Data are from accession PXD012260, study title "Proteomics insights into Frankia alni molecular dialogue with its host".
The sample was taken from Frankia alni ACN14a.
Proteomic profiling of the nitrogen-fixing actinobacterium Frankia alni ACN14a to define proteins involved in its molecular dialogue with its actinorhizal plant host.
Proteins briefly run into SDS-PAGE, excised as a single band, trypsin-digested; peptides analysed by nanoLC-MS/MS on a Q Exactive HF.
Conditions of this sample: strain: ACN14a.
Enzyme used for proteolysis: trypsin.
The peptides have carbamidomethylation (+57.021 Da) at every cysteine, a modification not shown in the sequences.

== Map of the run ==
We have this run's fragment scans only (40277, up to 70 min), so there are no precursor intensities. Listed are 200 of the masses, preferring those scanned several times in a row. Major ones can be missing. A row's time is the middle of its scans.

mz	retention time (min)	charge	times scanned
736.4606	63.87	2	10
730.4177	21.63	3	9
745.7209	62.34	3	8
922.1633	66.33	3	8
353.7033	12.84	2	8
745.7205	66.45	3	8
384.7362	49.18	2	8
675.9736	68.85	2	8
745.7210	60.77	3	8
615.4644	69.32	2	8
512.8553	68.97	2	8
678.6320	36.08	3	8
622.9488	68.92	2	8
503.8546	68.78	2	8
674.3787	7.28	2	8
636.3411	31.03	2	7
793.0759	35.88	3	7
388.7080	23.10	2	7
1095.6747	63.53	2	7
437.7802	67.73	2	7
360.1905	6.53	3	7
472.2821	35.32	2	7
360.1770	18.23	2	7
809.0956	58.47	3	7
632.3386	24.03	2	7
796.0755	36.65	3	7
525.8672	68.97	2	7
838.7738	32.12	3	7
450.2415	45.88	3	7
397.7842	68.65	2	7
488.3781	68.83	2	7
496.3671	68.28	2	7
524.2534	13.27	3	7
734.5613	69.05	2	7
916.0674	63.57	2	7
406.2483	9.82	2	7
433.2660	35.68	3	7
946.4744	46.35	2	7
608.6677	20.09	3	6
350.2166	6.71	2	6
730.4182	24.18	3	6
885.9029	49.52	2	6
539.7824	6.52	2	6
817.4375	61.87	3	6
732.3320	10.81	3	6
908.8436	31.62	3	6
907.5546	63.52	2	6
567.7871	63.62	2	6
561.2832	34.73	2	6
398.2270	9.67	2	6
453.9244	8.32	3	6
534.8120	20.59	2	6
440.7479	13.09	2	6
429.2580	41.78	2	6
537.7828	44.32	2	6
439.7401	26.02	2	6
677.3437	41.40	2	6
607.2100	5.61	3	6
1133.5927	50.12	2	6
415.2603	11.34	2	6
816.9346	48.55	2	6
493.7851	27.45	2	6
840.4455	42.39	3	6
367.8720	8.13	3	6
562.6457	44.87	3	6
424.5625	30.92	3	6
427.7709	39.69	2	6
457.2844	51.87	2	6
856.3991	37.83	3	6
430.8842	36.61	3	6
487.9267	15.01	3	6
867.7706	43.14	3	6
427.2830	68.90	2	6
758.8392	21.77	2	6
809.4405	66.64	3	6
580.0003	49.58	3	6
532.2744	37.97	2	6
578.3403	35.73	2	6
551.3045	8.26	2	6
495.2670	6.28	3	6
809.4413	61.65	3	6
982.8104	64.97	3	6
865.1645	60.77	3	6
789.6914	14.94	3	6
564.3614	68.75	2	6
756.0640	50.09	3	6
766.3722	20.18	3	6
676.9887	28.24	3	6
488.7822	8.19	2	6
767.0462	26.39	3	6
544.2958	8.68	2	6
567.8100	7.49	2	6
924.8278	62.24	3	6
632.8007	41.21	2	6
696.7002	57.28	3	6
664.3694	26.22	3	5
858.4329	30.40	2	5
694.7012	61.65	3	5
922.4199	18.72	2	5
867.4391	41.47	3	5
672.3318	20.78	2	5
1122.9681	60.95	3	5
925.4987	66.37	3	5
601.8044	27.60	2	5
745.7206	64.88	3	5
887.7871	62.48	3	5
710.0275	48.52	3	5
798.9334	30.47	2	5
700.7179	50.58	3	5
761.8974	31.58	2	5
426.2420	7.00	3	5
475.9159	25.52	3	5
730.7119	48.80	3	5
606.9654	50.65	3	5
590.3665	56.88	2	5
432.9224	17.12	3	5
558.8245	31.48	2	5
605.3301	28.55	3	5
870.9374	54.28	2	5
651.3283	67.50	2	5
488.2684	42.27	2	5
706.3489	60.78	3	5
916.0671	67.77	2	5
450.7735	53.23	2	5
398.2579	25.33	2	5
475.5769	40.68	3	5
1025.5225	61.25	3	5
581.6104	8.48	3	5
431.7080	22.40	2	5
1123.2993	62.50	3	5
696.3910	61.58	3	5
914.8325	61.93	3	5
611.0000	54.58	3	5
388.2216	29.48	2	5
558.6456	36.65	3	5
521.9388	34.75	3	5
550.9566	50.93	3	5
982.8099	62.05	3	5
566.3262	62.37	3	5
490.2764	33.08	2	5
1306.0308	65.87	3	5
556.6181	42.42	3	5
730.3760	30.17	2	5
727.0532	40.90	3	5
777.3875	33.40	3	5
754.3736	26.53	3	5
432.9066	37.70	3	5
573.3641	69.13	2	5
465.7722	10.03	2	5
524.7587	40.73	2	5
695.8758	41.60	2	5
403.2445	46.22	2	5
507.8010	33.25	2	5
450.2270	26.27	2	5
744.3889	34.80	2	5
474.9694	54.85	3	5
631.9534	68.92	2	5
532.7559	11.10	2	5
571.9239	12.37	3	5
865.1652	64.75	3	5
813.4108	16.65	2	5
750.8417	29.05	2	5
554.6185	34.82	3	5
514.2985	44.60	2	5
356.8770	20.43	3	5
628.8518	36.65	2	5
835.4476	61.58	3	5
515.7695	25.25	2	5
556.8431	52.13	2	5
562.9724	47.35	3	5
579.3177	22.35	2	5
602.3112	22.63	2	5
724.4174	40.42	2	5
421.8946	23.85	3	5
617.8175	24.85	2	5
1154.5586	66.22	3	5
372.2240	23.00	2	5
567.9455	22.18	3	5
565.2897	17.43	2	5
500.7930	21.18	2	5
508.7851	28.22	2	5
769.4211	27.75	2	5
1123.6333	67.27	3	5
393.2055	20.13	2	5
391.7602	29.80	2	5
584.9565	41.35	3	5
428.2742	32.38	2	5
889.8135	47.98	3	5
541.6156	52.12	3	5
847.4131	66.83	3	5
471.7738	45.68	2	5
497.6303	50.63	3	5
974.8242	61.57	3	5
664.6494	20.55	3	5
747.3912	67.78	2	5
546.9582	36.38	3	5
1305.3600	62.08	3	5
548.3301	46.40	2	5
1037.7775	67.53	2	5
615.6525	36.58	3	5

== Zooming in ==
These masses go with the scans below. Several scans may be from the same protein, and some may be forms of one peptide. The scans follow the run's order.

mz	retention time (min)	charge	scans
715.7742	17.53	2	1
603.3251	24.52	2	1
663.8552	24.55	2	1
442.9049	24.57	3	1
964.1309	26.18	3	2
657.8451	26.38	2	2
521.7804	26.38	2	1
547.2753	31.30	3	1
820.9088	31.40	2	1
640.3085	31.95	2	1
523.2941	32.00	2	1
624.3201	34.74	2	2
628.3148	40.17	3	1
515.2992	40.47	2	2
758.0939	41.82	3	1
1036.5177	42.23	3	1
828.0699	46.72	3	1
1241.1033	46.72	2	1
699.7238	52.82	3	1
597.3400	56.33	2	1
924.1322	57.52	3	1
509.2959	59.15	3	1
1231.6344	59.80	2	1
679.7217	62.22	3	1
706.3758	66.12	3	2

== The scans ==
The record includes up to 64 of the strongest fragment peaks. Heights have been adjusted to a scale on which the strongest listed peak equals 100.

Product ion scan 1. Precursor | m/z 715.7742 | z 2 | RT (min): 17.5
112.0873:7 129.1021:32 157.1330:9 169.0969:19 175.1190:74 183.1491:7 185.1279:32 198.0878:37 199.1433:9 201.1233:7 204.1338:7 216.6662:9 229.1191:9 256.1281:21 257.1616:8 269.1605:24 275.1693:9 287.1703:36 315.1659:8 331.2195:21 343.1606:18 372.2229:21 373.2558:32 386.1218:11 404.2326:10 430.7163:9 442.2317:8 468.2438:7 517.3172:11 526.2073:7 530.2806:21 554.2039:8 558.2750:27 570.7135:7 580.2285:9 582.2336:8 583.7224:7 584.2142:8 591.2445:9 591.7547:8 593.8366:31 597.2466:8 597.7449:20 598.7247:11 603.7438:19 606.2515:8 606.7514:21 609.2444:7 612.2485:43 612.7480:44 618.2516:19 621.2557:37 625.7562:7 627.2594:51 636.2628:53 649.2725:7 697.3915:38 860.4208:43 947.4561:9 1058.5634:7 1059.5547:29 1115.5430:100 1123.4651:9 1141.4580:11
Fragment annotation: none made
Top candidate: none found

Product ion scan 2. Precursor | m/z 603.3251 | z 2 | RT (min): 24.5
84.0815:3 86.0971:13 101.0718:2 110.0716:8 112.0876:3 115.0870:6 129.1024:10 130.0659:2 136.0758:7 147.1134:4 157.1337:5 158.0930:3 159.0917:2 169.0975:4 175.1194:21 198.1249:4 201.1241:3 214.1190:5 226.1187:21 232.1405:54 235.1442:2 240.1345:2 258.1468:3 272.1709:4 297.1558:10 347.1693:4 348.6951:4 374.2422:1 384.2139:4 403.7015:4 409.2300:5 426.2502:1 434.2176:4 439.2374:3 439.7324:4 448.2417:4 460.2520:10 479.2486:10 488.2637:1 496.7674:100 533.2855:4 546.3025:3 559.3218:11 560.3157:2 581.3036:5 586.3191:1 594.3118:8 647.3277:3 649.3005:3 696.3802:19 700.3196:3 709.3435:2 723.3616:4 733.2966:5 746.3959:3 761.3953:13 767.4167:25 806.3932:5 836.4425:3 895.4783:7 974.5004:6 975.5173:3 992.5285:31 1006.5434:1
Fragment annotation:
ion	m/z
y1	175.12
y2	232.14
y3	347.17
y4	460.25
y5	559.32
y6	696.38
y6 2+	348.70
y7	767.42
y7 2+	384.21
y8	895.48
y8 2+	448.24
y9	992.53
y9 2+	496.77
y10 2+	546.30
b3	214.12
b7	647.33
b8	746.40
b10	974.50
y1-NH3	158.09
y8-NH3 2+	439.73
b10-NH3 2+	479.25
int. PQ-CO	198.12
int. PQ	226.12
int. PQA	297.16
int. PQAH	434.22
int. PQAHV	533.29
immonium L/I	86.10
immonium Q	101.07
immonium H	110.07
immonium R-NH3	112.09
Top candidate: GGVPQAHVLDGR (prob. 99%)
From: Acetylglutamate kinase (argB, Q0RFA8)

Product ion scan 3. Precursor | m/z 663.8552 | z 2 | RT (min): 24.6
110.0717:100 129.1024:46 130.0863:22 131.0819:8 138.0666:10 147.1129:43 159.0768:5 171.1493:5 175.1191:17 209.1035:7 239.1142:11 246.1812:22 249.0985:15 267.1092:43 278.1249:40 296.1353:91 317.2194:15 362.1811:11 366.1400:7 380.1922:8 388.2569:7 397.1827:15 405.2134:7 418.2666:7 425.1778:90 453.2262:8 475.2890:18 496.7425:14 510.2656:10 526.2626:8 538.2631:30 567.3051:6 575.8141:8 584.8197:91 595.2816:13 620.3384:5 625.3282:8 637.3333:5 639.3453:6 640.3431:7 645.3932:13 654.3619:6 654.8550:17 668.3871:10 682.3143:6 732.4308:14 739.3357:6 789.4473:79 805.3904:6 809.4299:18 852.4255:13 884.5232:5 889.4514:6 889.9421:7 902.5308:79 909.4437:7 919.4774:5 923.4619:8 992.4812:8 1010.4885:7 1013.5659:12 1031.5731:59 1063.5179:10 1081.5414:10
Fragment annotation:
ion	m/z
y1	147.11
y2	246.18
y3	317.22
y4	418.27
y5	475.29
y7	645.39
y8	732.43
y9	789.45
y10	902.53
y11	1031.57
y12 2+	584.82
y13 2+	620.34
b2	159.08
b3	296.14
b4	425.18
b5	538.26
b6	595.28
b7	682.31
b8	739.34
b9	852.43
b10	909.44
b11	1010.49
y1-H2O	129.10
y1-NH3	130.09
y10-H2O	884.52
y11-H2O	1013.57
y12-H2O 2+	575.81
b3-H2O	278.12
b11-H2O	992.48
b11-H2O 2+	496.74
b12-H2O	1063.52
a2	131.08
a4	397.18
a5	510.27
precursor-H2O 2+	654.86
int. AH	209.10
int. HE-CO	239.11
int. HE-H2O	249.10
int. HE	267.11
int. HEL-H2O	362.18
int. HEL	380.19
immonium H	110.07
Top candidate: SAHELGSGLGTAVK (prob. 99%)
From: Type I-E CRISPR-associated protein Cse2/CasB (FRAAL0454, Q0RTG9)

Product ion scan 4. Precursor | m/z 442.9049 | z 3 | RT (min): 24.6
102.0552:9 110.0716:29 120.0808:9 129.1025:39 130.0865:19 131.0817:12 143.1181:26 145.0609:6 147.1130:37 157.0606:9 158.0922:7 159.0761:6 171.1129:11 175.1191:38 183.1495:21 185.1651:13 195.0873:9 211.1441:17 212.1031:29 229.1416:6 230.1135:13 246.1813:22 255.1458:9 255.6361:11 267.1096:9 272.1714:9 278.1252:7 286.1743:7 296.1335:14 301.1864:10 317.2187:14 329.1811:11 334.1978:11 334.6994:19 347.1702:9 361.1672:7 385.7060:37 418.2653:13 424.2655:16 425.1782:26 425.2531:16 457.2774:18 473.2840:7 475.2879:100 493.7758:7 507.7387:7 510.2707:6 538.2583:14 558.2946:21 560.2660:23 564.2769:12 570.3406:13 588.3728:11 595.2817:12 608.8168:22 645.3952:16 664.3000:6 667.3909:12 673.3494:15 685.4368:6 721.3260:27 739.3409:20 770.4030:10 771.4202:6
The same neutral mass as scan 3, at another charge and at about the same time. The peaks in common include that scan's b6, b8, y1, y2, y3, y4, y5 and y7.
Fragment annotation:
ion	m/z
y1	147.11
y2	246.18
y3	317.22
y4	418.27
y5	475.29
y6	588.37
y7	645.40
b2	159.08
b3	296.13
b4	425.18
b5	538.26
b6	595.28
b8	739.34
y1-H2O	129.10
y1-NH3	130.09
y5-H2O	457.28
y5-H2O 2+	229.14
y6-NH3 2+	286.17
b3-H2O	278.13
b7-H2O	664.30
b8-H2O	721.33
b8-H2O 2+	361.17
a2	131.08
a5	510.27
int. LG-CO	143.12
int. GS	145.06
int. LG	171.11
int. GTA-H2O	212.10
int. GTA	230.11
int. HE	267.11
int. GLGT	329.18
immonium E	102.06
immonium H	110.07
Top candidate: SAHELGSGLGTAVK (prob. 99%)
From: Type I-E CRISPR-associated protein Cse2/CasB (FRAAL0454, Q0RTG9)

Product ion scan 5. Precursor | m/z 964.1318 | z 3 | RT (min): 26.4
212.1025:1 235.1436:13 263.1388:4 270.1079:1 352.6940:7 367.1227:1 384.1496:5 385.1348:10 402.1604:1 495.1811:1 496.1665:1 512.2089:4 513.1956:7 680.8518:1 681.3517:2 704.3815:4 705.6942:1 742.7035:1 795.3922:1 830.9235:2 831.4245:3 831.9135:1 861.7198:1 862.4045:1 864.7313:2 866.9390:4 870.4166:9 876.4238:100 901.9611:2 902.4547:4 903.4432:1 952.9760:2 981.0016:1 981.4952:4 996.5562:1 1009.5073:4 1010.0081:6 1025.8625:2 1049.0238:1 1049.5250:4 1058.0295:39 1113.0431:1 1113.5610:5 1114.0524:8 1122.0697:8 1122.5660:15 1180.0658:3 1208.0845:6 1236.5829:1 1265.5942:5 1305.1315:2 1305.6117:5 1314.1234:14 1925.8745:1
Fragment annotation: none made
Top candidate: no reliable match

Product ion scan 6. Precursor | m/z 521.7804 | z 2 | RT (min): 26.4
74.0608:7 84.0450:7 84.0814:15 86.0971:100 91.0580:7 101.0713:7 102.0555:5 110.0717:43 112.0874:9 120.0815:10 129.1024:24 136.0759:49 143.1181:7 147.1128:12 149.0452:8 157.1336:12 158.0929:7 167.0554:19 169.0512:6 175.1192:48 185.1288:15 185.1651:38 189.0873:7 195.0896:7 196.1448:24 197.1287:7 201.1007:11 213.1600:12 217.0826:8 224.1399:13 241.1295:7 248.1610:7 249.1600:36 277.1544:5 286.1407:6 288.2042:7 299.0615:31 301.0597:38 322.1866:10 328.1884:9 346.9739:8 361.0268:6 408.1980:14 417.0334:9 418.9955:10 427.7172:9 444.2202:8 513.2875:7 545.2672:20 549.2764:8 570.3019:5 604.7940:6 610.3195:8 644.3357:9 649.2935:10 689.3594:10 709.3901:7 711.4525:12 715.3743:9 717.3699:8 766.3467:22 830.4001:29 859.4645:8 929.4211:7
Fragment annotation:
ion	m/z
y1	175.12
y4	444.22
y5	545.27
y6	644.34
y7	715.37
y8	830.40
b2	213.16
b3	328.19
y1-NH3	158.09
a2	185.17
int. VDA	286.14
immonium T	74.06
immonium L/I	86.10
immonium R-NH3	112.09
Top candidate: LVDAVTGPDR (prob. 99%)
From: Cell division protein (ftsI, Q0RNP7)

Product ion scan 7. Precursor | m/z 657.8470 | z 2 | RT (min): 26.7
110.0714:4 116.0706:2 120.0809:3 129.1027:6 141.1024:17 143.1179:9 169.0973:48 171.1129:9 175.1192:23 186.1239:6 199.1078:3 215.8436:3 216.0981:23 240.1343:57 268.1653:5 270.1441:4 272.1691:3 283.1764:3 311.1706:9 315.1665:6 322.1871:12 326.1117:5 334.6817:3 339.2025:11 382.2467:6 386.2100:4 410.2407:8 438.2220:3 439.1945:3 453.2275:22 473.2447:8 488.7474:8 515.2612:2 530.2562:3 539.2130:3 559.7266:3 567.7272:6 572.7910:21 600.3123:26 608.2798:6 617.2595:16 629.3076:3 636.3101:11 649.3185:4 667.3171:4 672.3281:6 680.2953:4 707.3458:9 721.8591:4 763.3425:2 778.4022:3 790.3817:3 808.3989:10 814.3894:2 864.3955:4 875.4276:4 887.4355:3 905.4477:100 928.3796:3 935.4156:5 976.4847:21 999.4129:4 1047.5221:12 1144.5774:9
Fragment annotation:
ion	m/z
y1	116.07
y2	272.17
y5	473.24
y6	636.31
y7	707.35
y8	808.40
y9	905.45
y9 2+	453.23
y10	976.48
y10 2+	488.75
y11	1047.52
y12	1144.58
y12 2+	572.79
b2	171.11
b3	268.17
b4	339.20
b5	410.24
b13 2+	600.31
y8-H2O	790.38
y9-H2O	887.44
y11-H2O 2+	515.26
a2	143.12
a5	382.25
int. AP-CO	141.10
int. AP	169.10
int. PT	199.11
int. APA	240.13
int. APT	270.14
int. APAA	311.17
Top candidate: VAPAAPTAYSGGRP (prob. 99%)
From: Acetylglutamate kinase (argB, Q0RFA8)

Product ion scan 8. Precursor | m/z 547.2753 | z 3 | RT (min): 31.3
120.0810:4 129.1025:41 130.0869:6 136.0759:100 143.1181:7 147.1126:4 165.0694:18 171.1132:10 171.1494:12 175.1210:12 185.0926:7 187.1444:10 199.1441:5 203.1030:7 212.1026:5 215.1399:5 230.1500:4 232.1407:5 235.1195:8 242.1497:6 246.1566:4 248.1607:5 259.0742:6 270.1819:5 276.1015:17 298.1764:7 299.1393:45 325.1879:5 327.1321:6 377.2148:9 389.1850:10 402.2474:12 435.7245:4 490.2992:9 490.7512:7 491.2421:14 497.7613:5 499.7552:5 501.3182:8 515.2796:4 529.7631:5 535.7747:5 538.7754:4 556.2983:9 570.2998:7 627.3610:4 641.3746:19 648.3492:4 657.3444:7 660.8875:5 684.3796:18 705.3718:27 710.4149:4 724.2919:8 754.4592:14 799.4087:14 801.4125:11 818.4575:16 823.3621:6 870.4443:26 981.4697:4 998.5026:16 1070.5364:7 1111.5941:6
Fragment annotation:
ion	m/z
y1	175.12
y3	377.21
y4	490.30
y5	627.36
y6	684.38
y7	799.41
y8	870.44
y8 2+	435.72
y9	998.50
y9 2+	499.76
y10	1111.59
y10 2+	556.30
y12 2+	657.34
b2	327.13
y9-NH3	981.47
y9-H2O 2+	490.75
y9-NH3 2+	491.24
a2	299.14
int. TT-H2O	185.09
int. TL-CO	187.14
int. TT	203.10
int. TL	215.14
int. LQ	242.15
immonium Y	136.08
Top candidate: YYTTLQADGHLTTR (prob. 99%)
From: Type I-E CRISPR-associated protein Cse2/CasB (FRAAL0454, Q0RTG9)

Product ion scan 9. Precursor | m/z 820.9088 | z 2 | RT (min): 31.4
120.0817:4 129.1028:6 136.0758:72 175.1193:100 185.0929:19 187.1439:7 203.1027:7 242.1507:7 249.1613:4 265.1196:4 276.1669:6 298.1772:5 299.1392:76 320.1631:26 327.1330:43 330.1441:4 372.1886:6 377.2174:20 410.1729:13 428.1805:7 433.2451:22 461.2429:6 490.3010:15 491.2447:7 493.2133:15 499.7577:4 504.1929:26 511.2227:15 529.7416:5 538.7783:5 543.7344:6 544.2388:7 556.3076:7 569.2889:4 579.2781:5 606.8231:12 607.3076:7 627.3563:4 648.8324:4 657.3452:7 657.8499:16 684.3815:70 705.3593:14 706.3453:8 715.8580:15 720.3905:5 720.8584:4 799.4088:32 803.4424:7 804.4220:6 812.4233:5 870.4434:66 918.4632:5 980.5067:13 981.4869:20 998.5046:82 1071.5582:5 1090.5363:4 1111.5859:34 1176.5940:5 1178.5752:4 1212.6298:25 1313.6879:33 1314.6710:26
Fragment annotation:
ion	m/z
y1	175.12
y2	276.17
y3	377.22
y4	490.30
y5	627.36
y6	684.38
y7	799.41
y8	870.44
y9	998.50
y9 2+	499.76
y10	1111.59
y11	1212.63
y11 2+	606.82
y12	1313.69
y12 2+	657.35
b2	327.13
b3	428.18
y9-H2O	980.51
y9-NH3	981.49
y9-NH3 2+	491.24
y12-NH3 2+	648.83
b3-H2O	410.17
b4-H2O	511.22
a2	299.14
int. TT-H2O	185.09
int. TT	203.10
int. LQ	242.15
int. YT	265.12
immonium Y	136.08
y12 2+ isotope	657.85
Top candidate: YYTTLQADGHLTTR as its M+1 isotope (prob. 99%)
From: Type I-E CRISPR-associated protein Cse2/CasB (FRAAL0454, Q0RTG9)

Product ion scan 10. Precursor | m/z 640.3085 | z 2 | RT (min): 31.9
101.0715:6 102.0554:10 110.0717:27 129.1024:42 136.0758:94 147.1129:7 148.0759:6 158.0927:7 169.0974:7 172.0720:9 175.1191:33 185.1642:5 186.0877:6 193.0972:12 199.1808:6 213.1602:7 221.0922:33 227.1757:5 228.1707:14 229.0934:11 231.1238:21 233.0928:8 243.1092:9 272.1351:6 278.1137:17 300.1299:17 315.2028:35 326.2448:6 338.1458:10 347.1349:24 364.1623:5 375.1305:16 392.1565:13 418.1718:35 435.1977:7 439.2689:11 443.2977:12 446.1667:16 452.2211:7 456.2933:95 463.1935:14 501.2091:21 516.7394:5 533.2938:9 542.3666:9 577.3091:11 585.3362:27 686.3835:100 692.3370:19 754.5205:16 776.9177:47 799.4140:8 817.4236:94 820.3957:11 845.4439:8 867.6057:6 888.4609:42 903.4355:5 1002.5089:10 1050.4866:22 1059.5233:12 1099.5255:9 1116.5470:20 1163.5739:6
Fragment annotation:
ion	m/z
y1	175.12
y4	456.29
y5	585.34
y6	686.38
y7	817.42
y8	888.46
y9	1002.51
y10	1059.52
y11	1116.55
b2	221.09
b3	278.11
b4	392.16
b5	463.19
y1-NH3	158.09
y4-NH3	439.27
y7-H2O	799.41
y11-NH3	1099.53
b4-NH3	375.13
b5-NH3	446.17
a2	193.10
a4	364.16
a5	435.20
int. PA	169.10
int. GN	172.07
int. NA	186.09
int. GGN	229.09
int. GNA	243.11
int. GGNA	300.13
immonium E	102.06
immonium Y	136.08
Top candidate: YGGNAMTEPALR (prob. 99%)
From: Acetylglutamate kinase (argB, Q0RFA8)
Probably co-isolated: YRSAVDQTEIIVVKPAK, charge 3, m/z 639.69; its peaks: y1 147.11, y3 315.20, y4 443.30, y5 542.37, b5 577.31, b6 692.34, y7 754.52, b7 820.40, y8 867.61, b9 1050.49, b10 1163.57

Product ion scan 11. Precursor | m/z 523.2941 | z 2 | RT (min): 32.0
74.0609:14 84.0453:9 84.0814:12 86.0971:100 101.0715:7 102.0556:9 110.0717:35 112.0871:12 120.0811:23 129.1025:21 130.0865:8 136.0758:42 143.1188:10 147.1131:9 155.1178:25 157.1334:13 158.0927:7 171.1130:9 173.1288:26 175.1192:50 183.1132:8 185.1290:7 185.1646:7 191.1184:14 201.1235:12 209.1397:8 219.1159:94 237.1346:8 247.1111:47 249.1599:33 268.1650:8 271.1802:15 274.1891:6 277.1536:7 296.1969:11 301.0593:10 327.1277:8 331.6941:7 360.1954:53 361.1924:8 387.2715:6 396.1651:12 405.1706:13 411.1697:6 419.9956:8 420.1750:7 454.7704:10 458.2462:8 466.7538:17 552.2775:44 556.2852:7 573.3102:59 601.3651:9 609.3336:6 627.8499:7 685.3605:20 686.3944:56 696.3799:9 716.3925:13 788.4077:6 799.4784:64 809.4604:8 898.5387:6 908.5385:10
Fragment annotation:
ion	m/z
y1	175.12
y5	573.31
y6	686.39
y7	799.48
y8	898.54
b2	247.11
b3	360.20
y1-NH3	158.09
y5-NH3	556.29
b2-CH4SO	183.11
b3-CH4SO	296.20
a2	219.12
int. LG-CO	143.12
int. LG	171.11
immonium Q-NH3	84.05
immonium L/I	86.10
immonium Q	101.07
immonium R-NH3	112.09
Top candidate: M[+15.9949]VLLGQVNR (prob. 99%)
From: Acetylglutamate kinase (argB, Q0RFA8)

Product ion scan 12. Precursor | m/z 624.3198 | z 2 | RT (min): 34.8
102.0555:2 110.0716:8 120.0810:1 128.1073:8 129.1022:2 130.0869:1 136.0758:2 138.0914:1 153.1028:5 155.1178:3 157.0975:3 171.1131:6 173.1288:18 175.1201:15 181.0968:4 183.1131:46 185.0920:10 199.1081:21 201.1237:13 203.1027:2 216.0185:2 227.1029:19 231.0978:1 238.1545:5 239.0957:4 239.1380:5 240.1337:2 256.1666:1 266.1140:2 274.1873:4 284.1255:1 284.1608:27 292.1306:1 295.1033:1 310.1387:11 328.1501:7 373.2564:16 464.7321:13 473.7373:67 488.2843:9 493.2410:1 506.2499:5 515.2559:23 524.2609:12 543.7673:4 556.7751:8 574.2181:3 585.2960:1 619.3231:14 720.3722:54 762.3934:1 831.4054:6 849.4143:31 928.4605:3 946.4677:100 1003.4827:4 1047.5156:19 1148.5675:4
Fragment annotation:
ion	m/z
y1	175.12
y2	274.19
y3	373.26
y4	488.28
y5	619.32
y6	720.37
y7	849.41
y8	946.47
y8 2+	473.74
y9	1047.52
y9 2+	524.26
y10	1148.57
b2	201.12
y7-H2O	831.41
y8-H2O	928.46
y8-H2O 2+	464.73
y9-H2O 2+	515.26
b2-H2O	183.11
b3-H2O	284.16
a2	173.13
int. TP-CO	171.11
int. TP-H2O	181.10
int. TT-H2O	185.09
int. TP	199.11
int. TT	203.10
int. PE	227.10
int. ET	231.10
int. TPE-H2O	310.14
int. TPE	328.15
int. PETMD	574.22
immonium E	102.06
Top candidate: VTTPETMDVVR (prob. 99%)
From: Acetylglutamate kinase (argB, Q0RFA8)

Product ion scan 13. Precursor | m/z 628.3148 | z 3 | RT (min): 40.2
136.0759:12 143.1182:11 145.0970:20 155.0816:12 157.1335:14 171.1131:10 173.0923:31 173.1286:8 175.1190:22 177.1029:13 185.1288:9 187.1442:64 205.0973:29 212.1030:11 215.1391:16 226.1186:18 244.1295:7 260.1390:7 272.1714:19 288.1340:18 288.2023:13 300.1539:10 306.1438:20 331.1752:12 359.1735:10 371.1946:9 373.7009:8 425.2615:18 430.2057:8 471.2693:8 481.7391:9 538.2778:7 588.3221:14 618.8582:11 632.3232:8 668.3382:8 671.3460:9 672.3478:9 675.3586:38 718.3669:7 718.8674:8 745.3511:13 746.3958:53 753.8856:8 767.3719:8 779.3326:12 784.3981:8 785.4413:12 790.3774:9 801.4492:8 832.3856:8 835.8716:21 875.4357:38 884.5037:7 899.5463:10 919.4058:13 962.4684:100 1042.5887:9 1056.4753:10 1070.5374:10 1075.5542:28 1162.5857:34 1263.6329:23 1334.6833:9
Fragment annotation:
ion	m/z
y1	175.12
y2	288.20
y3	425.26
y4	588.32
y5	675.36
y6	746.40
y6 2+	373.70
y7	875.44
y8	962.47
y8 2+	481.74
y9	1075.55
y9 2+	538.28
y10	1162.59
y11	1263.63
y11 2+	632.32
y12	1334.68
y13 2+	718.37
y14 2+	753.89
b2	205.10
b3	306.14
b3-H2O	288.13
b4-H2O	359.17
b5-H2O	430.21
b9-H2O	790.38
a2	177.10
int. TA-CO	145.10
int. TA-H2O	155.08
int. TA	173.09
int. TAA-H2O	226.12
int. TAA	244.13
immonium Y	136.08
y13 2+ isotope	718.87
Top candidate: FGTAATATSLSEASYHLR (prob. 99%)
From: Type I-E CRISPR-associated protein Cse2/CasB (FRAAL0454, Q0RTG9)
Probably co-isolated: TILADWEHSSPQERTD, charge 3, m/z 628.96; its peaks: b2 215.14, y6 745.35, y7 832.39, y8 919.41, y9 1056.48

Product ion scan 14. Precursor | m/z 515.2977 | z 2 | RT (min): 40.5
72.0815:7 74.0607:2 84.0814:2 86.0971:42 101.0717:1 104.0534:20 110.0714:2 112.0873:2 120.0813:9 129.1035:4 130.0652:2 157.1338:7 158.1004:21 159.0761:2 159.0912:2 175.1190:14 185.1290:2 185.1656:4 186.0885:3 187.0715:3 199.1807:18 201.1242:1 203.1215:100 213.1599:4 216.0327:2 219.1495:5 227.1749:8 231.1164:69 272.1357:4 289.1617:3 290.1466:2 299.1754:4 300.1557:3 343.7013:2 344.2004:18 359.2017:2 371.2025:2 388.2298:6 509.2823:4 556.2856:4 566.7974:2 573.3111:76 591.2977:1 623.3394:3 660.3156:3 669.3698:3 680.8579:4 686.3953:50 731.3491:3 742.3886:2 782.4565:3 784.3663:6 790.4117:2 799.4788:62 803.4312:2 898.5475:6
Against scan 11, the neutral mass is about 15.99 Da lighter. Shared peaks include scan 11's y1, y5, y6, y7 and y8. Shifted by that mass: scan 11's b2 to 231.12, b3 to 344.20.
Fragment annotation:
ion	m/z
y1	175.12
y2	289.16
y3	388.23
y5	573.31
y6	686.40
y6 2+	343.70
y7	799.48
y8	898.55
b2	231.12
b3	344.20
y2-NH3	272.14
y3-NH3	371.20
y5-NH3	556.29
y6-NH3	669.37
y7-NH3	782.46
a2	203.12
int. VL-CO	185.17
int. GQ	186.09
int. LL-CO	199.18
int. VL	213.16
int. LL	227.17
immonium V	72.08
immonium L/I	86.10
immonium Q	101.07
immonium M	104.05
immonium R-NH3	112.09
Top candidate: MVLLGQVNR (prob. 99%)
From: Acetylglutamate kinase (argB, Q0RFA8)

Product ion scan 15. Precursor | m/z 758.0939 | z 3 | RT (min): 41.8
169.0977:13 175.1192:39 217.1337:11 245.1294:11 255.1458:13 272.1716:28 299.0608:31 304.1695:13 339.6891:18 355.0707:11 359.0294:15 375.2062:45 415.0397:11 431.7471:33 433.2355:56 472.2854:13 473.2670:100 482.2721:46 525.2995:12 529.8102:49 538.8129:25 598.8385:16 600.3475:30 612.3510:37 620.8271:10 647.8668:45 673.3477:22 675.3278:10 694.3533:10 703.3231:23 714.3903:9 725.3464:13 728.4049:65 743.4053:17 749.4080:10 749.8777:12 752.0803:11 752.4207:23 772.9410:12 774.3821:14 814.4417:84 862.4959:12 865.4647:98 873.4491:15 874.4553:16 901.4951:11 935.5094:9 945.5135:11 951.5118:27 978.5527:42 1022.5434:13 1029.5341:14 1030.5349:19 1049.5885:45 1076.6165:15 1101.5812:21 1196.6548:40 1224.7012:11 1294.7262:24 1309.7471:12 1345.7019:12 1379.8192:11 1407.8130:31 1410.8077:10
Fragment annotation:
ion	m/z
y1	175.12
y2	272.17
y4	472.29
y5	600.35
y6	728.40
y7	865.46
y7 2+	433.24
y8	978.55
y9	1049.59
y9 2+	525.30
y10	1196.65
y10 2+	598.84
y11	1309.75
b5 2+	304.17
b6 2+	339.69
b7	749.41
b7 2+	375.21
b8	862.50
b8 2+	431.75
b9 2+	482.27
b10	1076.62
b10 2+	538.81
b11 2+	612.35
b12	1294.73
b12 2+	647.87
b13	1407.81
b14 2+	772.94
y2-NH3	255.15
b9-H2O 2+	473.27
b10-H2O 2+	529.81
b17-H2O 2+	935.51
a13	1379.82
precursor-NH3 3+	752.42
Top candidate: LRAEHAALTLFAIHQQSLPR (prob. 99%)
From: Type I-E CRISPR-associated protein Cse2/CasB (FRAAL0454, Q0RTG9)

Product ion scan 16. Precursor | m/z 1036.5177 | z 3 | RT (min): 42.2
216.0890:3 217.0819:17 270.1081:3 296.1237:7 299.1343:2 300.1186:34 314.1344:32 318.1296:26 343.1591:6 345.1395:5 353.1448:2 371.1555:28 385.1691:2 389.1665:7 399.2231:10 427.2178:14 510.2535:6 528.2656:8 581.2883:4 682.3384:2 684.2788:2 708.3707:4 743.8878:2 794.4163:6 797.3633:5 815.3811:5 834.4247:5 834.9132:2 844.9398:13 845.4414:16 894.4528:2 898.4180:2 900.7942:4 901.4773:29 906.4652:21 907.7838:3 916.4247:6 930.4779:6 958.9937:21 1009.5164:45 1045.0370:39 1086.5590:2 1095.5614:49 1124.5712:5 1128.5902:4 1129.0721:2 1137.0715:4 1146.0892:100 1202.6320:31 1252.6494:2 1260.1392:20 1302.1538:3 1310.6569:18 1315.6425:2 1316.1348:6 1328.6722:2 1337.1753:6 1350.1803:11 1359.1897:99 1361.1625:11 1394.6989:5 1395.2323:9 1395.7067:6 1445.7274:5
Fragment annotation:
ion	m/z
y16 2+	708.37
y17 2+	743.89
y18 2+	794.42
y19 2+	844.94
y20 2+	901.48
y21 2+	958.99
y22 2+	1009.52
y23 2+	1045.04
y24 2+	1095.56
y25 2+	1146.09
y26 2+	1202.63
y27 2+	1260.14
y28 2+	1310.66
y29 2+	1359.19
y30 2+	1394.70
b2	217.08
b3	318.13
b4	389.17
b8	815.38
b9	916.42
y24-H2O 2+	1086.56
y25-H2O 2+	1137.07
y28-NH3 2+	1302.15
y29-H2O 2+	1350.18
b3-H2O	300.12
b4-H2O	371.16
b7-H2O	684.28
b8-H2O	797.36
b9-H2O	898.42
int. PTD-H2O	296.12
int. PTD	314.13
int. DTAP	385.17
int. PTDI	427.22
int. PTDIT	528.27
y19 2+ isotope	845.44
Top candidate: TDTAPTDITTATDITTATGAATGTGRGPAATAR as its M+2 isotope (prob. 99%)
From: Acetylglutamate kinase (argB, Q0RFA8)

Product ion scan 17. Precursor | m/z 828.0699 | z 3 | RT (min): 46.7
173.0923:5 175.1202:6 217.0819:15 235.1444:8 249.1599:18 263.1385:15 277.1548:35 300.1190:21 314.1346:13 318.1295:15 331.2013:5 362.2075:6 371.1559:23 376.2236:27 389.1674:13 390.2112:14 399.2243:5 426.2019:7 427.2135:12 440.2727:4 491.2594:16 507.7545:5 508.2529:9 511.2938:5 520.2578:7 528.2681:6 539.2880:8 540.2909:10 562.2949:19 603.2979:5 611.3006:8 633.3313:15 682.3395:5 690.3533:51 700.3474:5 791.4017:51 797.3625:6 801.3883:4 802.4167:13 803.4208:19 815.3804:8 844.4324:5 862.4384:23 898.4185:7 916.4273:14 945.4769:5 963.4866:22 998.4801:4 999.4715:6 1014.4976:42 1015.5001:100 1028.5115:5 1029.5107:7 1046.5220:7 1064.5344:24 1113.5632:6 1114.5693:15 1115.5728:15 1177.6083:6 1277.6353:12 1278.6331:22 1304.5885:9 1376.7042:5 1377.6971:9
Fragment annotation:
ion	m/z
y1	175.12
y4	390.21
y5	491.26
y6	562.29
y7	633.33
y8	690.35
y9	791.40
y10	862.44
y11	963.49
y12	1064.53
y13	1177.61
b2	217.08
b3	318.13
b4	389.17
b8	815.38
b9	916.43
b13	1304.59
y10-H2O	844.43
y11-H2O	945.48
y12-H2O	1046.52
b3-H2O	300.12
b4-H2O	371.16
b8-H2O	797.36
b9-H2O	898.42
b10-H2O	999.47
int. TA	173.09
int. PTD	314.13
int. PTDIT	528.27
Top candidate: TDTAPTDITTATDITTATGAATGTGR as its M+1 isotope (prob. 98%)
From: Acetylglutamate kinase (argB, Q0RFA8)

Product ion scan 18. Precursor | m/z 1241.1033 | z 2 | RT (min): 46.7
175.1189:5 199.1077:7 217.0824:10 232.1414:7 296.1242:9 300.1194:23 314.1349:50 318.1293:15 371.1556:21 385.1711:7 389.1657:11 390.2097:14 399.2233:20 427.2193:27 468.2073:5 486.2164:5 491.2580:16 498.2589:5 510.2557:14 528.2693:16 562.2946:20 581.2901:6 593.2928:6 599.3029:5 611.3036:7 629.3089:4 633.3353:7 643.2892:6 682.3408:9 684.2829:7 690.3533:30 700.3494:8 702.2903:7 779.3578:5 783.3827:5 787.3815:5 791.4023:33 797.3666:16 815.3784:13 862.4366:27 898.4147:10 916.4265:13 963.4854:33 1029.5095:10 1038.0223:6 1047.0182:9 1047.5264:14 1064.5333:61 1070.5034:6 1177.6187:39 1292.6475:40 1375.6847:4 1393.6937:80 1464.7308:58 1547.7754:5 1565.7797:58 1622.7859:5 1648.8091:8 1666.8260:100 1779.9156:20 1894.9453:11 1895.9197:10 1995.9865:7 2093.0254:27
Fragment annotation:
ion	m/z
y1	175.12
y2	232.14
y4	390.21
y5	491.26
y6	562.29
y7	633.34
y8	690.35
y9	791.40
y10	862.44
y11	963.49
y12	1064.53
y13	1177.62
y14	1292.65
y15	1393.69
y16	1464.73
y17	1565.78
y18	1666.83
y19	1779.92
y20	1894.95
y21	1995.99
y22	2093.03
y22 2+	1047.02
b2	217.08
b3	318.13
b4	389.17
b5	486.22
b7	702.29
b8	815.38
b9	916.43
y15-H2O	1375.68
y17-H2O	1547.78
y18-H2O	1648.81
y22-H2O 2+	1038.02
b3-H2O	300.12
b4-H2O	371.16
b5-H2O	468.21
b7-H2O	684.28
b8-H2O	797.37
b9-H2O	898.41
b11-H2O	1070.50
a8	787.38
int. PT	199.11
int. PTD-H2O	296.12
int. PTD	314.13
int. DTAP	385.17
int. PTDI	427.22
int. PTDIT	528.27
y22 2+ isotope	1047.53
Top candidate: TDTAPTDITTATDITTATGAATGTGR (prob. 99%)
From: Acetylglutamate kinase (argB, Q0RFA8)

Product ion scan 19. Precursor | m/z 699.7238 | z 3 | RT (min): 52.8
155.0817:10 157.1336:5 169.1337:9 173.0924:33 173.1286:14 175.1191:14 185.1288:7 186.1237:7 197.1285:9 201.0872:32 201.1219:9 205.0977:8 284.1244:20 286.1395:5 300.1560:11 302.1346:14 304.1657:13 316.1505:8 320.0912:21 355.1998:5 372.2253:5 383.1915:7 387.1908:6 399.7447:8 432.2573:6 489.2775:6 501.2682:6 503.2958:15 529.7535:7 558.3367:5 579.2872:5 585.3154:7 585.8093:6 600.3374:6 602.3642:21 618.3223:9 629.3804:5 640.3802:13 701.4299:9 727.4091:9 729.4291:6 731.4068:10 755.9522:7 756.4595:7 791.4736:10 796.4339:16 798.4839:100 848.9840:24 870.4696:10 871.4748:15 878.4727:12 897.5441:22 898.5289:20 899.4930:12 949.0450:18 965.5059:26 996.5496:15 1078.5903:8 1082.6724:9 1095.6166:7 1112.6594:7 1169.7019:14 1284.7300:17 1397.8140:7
Fragment annotation:
ion	m/z
y1	175.12
y4	432.26
y5	503.30
y6	602.36
y7	701.43
y8	798.48
y8 2+	399.74
y9	897.54
y11	1082.67
y12	1169.70
y13	1284.73
y14	1397.81
y15 2+	755.95
y16 2+	791.47
y17 2+	848.98
y18 2+	898.53
y19 2+	949.05
b2	201.09
b3	302.13
b3-H2O	284.12
b4-H2O	383.19
a2	173.09
int. AL-CO	157.13
int. VP-CO	169.13
int. TV-CO	173.13
int. AL	185.13
int. GK	186.12
int. VP	197.13
int. TV	201.12
int. VDA	286.14
int. DAL	300.16
int. TVD	316.15
int. SGKV	372.23
int. TVDA	387.19
y15 2+ isotope	756.46
Top candidate: AETVDALLDSGKVPVVASVAR (prob. 99%)
From: Acetylglutamate kinase (argB, Q0RFA8)

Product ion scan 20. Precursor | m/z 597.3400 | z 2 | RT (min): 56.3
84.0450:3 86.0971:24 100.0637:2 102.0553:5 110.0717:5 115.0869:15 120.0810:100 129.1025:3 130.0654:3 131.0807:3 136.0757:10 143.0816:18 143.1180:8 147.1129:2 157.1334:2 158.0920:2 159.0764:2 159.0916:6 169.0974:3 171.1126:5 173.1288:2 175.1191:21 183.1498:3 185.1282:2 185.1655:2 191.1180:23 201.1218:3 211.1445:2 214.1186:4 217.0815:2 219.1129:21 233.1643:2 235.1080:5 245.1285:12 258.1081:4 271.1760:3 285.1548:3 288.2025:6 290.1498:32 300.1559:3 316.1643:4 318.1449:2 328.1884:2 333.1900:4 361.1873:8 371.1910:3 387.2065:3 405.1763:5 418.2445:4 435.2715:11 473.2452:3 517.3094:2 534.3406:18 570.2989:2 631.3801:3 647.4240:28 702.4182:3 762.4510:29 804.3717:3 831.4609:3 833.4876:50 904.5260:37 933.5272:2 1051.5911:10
Fragment annotation:
ion	m/z
y1	175.12
y2	288.20
y3	435.27
y4	534.34
y5	647.42
y6	762.45
y7	833.49
y8	904.53
y9	1051.59
b2	143.08
b3	290.15
b4	361.19
y1-NH3	158.09
y2-NH3	271.18
y3-NH3	418.24
y4-NH3	517.31
a2	115.09
a4	333.19
int. AF-CO	191.12
int. AF	219.11
int. AAD	258.11
int. ADI	300.16
int. DIV	328.19
int. AADI	371.19
int. FAAD	405.18
immonium L/I	86.10
immonium F	120.08
Top candidate: AAFAADIVFLR (prob. 99%)
From: Acetylglutamate kinase (argB, Q0RFA8)

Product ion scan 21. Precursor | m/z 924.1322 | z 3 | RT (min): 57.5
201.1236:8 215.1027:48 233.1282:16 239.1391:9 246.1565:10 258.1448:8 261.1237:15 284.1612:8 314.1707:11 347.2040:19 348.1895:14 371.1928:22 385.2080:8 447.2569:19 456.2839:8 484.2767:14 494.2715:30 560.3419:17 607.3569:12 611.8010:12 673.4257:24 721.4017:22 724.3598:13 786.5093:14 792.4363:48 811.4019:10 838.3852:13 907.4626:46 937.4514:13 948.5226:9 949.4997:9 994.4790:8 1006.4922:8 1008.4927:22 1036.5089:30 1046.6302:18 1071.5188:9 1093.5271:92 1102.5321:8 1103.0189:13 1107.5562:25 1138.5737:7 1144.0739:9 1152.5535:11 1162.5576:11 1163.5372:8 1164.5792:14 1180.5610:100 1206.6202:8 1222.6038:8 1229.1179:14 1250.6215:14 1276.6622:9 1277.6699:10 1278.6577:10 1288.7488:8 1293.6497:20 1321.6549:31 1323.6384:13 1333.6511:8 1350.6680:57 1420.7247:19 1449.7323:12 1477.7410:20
Fragment annotation:
ion	m/z
y2	246.16
y3	347.20
y4	494.27
y5	607.36
y6	721.40
y7	792.44
y8	907.46
y9	1036.51
y10	1093.53
y11	1180.56
y12	1293.65
y13	1350.67
y14	1449.73
y24 2+	1229.12
y25 2+	1278.66
b2	215.10
b3	314.17
b4	371.19
b5	484.28
b10	1006.49
b12	1250.62
b13	1321.65
b14	1420.72
b15	1477.74
y11-H2O	1162.56
y11-NH3	1163.54
y13-NH3	1333.65
a5	456.28
int. LS	201.12
int. GLS	258.14
Top candidate: DVVGLVNDHGPFAVGLSGEDANLFTAR (prob. 99%)
From: Acetylglutamate kinase (argB, Q0RFA8)

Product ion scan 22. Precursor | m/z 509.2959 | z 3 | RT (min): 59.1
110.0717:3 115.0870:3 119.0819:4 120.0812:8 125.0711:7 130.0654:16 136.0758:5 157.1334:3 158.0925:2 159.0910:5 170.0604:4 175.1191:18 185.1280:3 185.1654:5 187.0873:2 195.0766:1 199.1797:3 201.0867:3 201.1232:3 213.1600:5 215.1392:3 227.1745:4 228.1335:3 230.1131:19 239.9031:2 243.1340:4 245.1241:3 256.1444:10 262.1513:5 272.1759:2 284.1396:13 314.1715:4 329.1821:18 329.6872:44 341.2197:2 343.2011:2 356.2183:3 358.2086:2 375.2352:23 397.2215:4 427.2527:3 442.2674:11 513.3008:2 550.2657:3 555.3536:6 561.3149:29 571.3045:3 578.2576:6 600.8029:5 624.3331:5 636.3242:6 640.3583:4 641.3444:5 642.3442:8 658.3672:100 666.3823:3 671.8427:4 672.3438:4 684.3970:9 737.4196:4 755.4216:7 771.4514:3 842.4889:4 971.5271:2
Fragment annotation:
ion	m/z
y1	175.12
y2	262.15
y3	375.24
y4	561.31
y5	658.37
y5 2+	329.69
y6	771.45
y7	842.49
y8	971.53
b2	230.11
b3	329.18
b4	442.27
b5	555.35
b6	684.40
y1-NH3	158.09
y2-NH3	245.12
y3-NH3	358.21
y5-H2O	640.36
y5-NH3	641.34
b6-H2O	666.38
b7-H2O	737.42
int. AL-CO	157.13
int. AL	185.13
int. VL-CO	185.17
int. LI-CO	199.18
int. EA	201.09
int. LS	201.12
int. VL	213.16
int. IE-CO	215.14
int. LI	227.17
int. QV	228.13
int. IE	243.13
int. PW-CO	256.14
int. PW	284.14
int. IEA	314.17
int. QVL	341.22
int. LIE	356.22
int. LPW	397.22
int. LIEA	427.25
immonium W	159.09
Top candidate: TQVLIEALPWLSR (prob. 99%)
From: Acetylglutamate kinase (argB, Q0RFA8)

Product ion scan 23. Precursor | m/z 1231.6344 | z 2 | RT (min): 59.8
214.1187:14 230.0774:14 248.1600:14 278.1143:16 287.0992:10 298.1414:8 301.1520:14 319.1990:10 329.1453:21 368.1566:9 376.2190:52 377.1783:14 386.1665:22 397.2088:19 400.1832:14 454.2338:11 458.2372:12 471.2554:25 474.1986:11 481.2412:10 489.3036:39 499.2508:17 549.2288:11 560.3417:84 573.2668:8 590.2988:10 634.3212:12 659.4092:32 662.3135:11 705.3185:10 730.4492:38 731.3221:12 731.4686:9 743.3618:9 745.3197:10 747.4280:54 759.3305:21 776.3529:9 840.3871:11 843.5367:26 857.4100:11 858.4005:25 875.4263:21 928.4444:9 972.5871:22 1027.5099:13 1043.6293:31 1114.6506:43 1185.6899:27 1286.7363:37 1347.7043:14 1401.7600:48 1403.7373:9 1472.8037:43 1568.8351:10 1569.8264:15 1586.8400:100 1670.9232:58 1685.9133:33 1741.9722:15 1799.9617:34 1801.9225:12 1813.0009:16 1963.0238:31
Fragment annotation:
ion	m/z
y2	248.16
y3	319.20
y4	376.22
y5	489.30
y6	560.34
y7	659.41
y8	730.45
y9	843.54
y10	972.59
y12	1114.65
y13	1185.69
y14	1286.74
y15	1401.76
y16	1472.80
y17	1586.84
y18	1685.91
y19	1799.96
y20	1963.02
b5	400.18
b6	499.25
b7	662.31
b8	776.35
b9	875.43
y17-H2O	1568.84
y17-NH3	1569.83
b6-H2O	481.24
b8-NH3	759.33
b9-H2O	857.41
b9-NH3	858.40
a6	471.26
a7	634.32
int. NV	214.12
int. DGG	230.08
int. YN	278.11
int. DGGV	329.15
Top candidate: GIDGGVYNVNADTAAAELAVALGATK as its M+1 isotope (prob. 99%)
From: Acetylglutamate kinase (argB, Q0RFA8)

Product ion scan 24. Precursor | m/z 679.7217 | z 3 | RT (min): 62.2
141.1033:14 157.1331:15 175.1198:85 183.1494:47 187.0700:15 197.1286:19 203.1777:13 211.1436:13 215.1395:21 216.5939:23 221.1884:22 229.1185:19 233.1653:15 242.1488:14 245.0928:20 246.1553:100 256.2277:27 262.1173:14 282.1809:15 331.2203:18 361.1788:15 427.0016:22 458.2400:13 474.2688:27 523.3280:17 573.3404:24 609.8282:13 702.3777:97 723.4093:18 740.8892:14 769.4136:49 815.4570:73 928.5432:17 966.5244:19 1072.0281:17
Fragment annotation: none made
Top candidate: not identified

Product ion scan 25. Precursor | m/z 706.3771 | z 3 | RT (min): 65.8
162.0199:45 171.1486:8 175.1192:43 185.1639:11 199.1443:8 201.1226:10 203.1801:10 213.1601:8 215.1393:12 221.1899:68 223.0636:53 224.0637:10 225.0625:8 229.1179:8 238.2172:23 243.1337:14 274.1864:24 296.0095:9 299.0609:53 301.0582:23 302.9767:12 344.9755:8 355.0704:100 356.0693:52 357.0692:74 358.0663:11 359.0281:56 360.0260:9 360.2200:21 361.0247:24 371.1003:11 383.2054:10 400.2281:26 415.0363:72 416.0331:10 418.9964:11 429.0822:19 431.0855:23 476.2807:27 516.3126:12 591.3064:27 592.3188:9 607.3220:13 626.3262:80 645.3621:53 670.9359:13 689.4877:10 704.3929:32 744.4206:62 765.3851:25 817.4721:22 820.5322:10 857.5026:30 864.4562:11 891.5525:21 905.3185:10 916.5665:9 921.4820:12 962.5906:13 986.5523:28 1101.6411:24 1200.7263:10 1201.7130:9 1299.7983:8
Fragment annotation: none made
Top candidate: unidentified

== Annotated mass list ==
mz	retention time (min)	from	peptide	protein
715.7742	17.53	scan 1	no label	-
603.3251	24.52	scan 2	GGVPQAHVLDGR	argB
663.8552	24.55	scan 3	SAHELGSGLGTAVK	Type I-E CRISPR-associated protein Cse2/CasB (Q0RTG9)
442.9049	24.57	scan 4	SAHELGSGLGTAVK	Type I-E CRISPR-associated protein Cse2/CasB (Q0RTG9)
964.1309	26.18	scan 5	no label	-
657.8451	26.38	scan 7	VAPAAPTAYSGGRP	argB
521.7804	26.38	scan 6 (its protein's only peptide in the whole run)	LVDAVTGPDR	ftsI (rests on one peptide)
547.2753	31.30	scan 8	YYTTLQADGHLTTR	Type I-E CRISPR-associated protein Cse2/CasB (Q0RTG9)
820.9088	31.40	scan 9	YYTTLQADGHLTTR as its M+1 isotope	Type I-E CRISPR-associated protein Cse2/CasB (Q0RTG9)
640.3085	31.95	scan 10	YGGNAMTEPALR	argB
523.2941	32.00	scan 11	M[+15.9949]VLLGQVNR	argB
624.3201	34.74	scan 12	VTTPETMDVVR	argB
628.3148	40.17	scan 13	FGTAATATSLSEASYHLR	Type I-E CRISPR-associated protein Cse2/CasB (Q0RTG9)
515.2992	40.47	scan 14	MVLLGQVNR	argB
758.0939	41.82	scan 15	LRAEHAALTLFAIHQQSLPR	Type I-E CRISPR-associated protein Cse2/CasB (Q0RTG9)
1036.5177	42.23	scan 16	TDTAPTDITTATDITTATGAATGTGRGPAATAR as its M+2 isotope	argB
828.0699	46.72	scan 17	TDTAPTDITTATDITTATGAATGTGR as its M+1 isotope	argB
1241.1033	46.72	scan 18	TDTAPTDITTATDITTATGAATGTGR	argB
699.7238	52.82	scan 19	AETVDALLDSGKVPVVASVAR	argB
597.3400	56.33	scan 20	AAFAADIVFLR	argB
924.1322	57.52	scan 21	DVVGLVNDHGPFAVGLSGEDANLFTAR	argB
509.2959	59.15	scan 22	TQVLIEALPWLSR	argB
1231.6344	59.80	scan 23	GIDGGVYNVNADTAAAELAVALGATK as its M+1 isotope	argB
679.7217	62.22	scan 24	no label	-
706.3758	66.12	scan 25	no label	-

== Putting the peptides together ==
- Scans 2, 7, 10, 11, 12, 14, 16, 17, 18, 19, 20, 21, 22 and 23: 12 peptides of Acetylglutamate kinase (argB, Q0RFA8). These scans cover residues 2-34, 42-54, 64-86, 121-167, 191-237, 290-301 and 330-343 of its 343 residues.
- Scans 3, 4, 8, 9, 13 and 15: 4 peptides of Type I-E CRISPR-associated protein Cse2/CasB (FRAAL0454, Q0RTG9). These scans cover residues 18-65 and 82-99 of its 158 residues.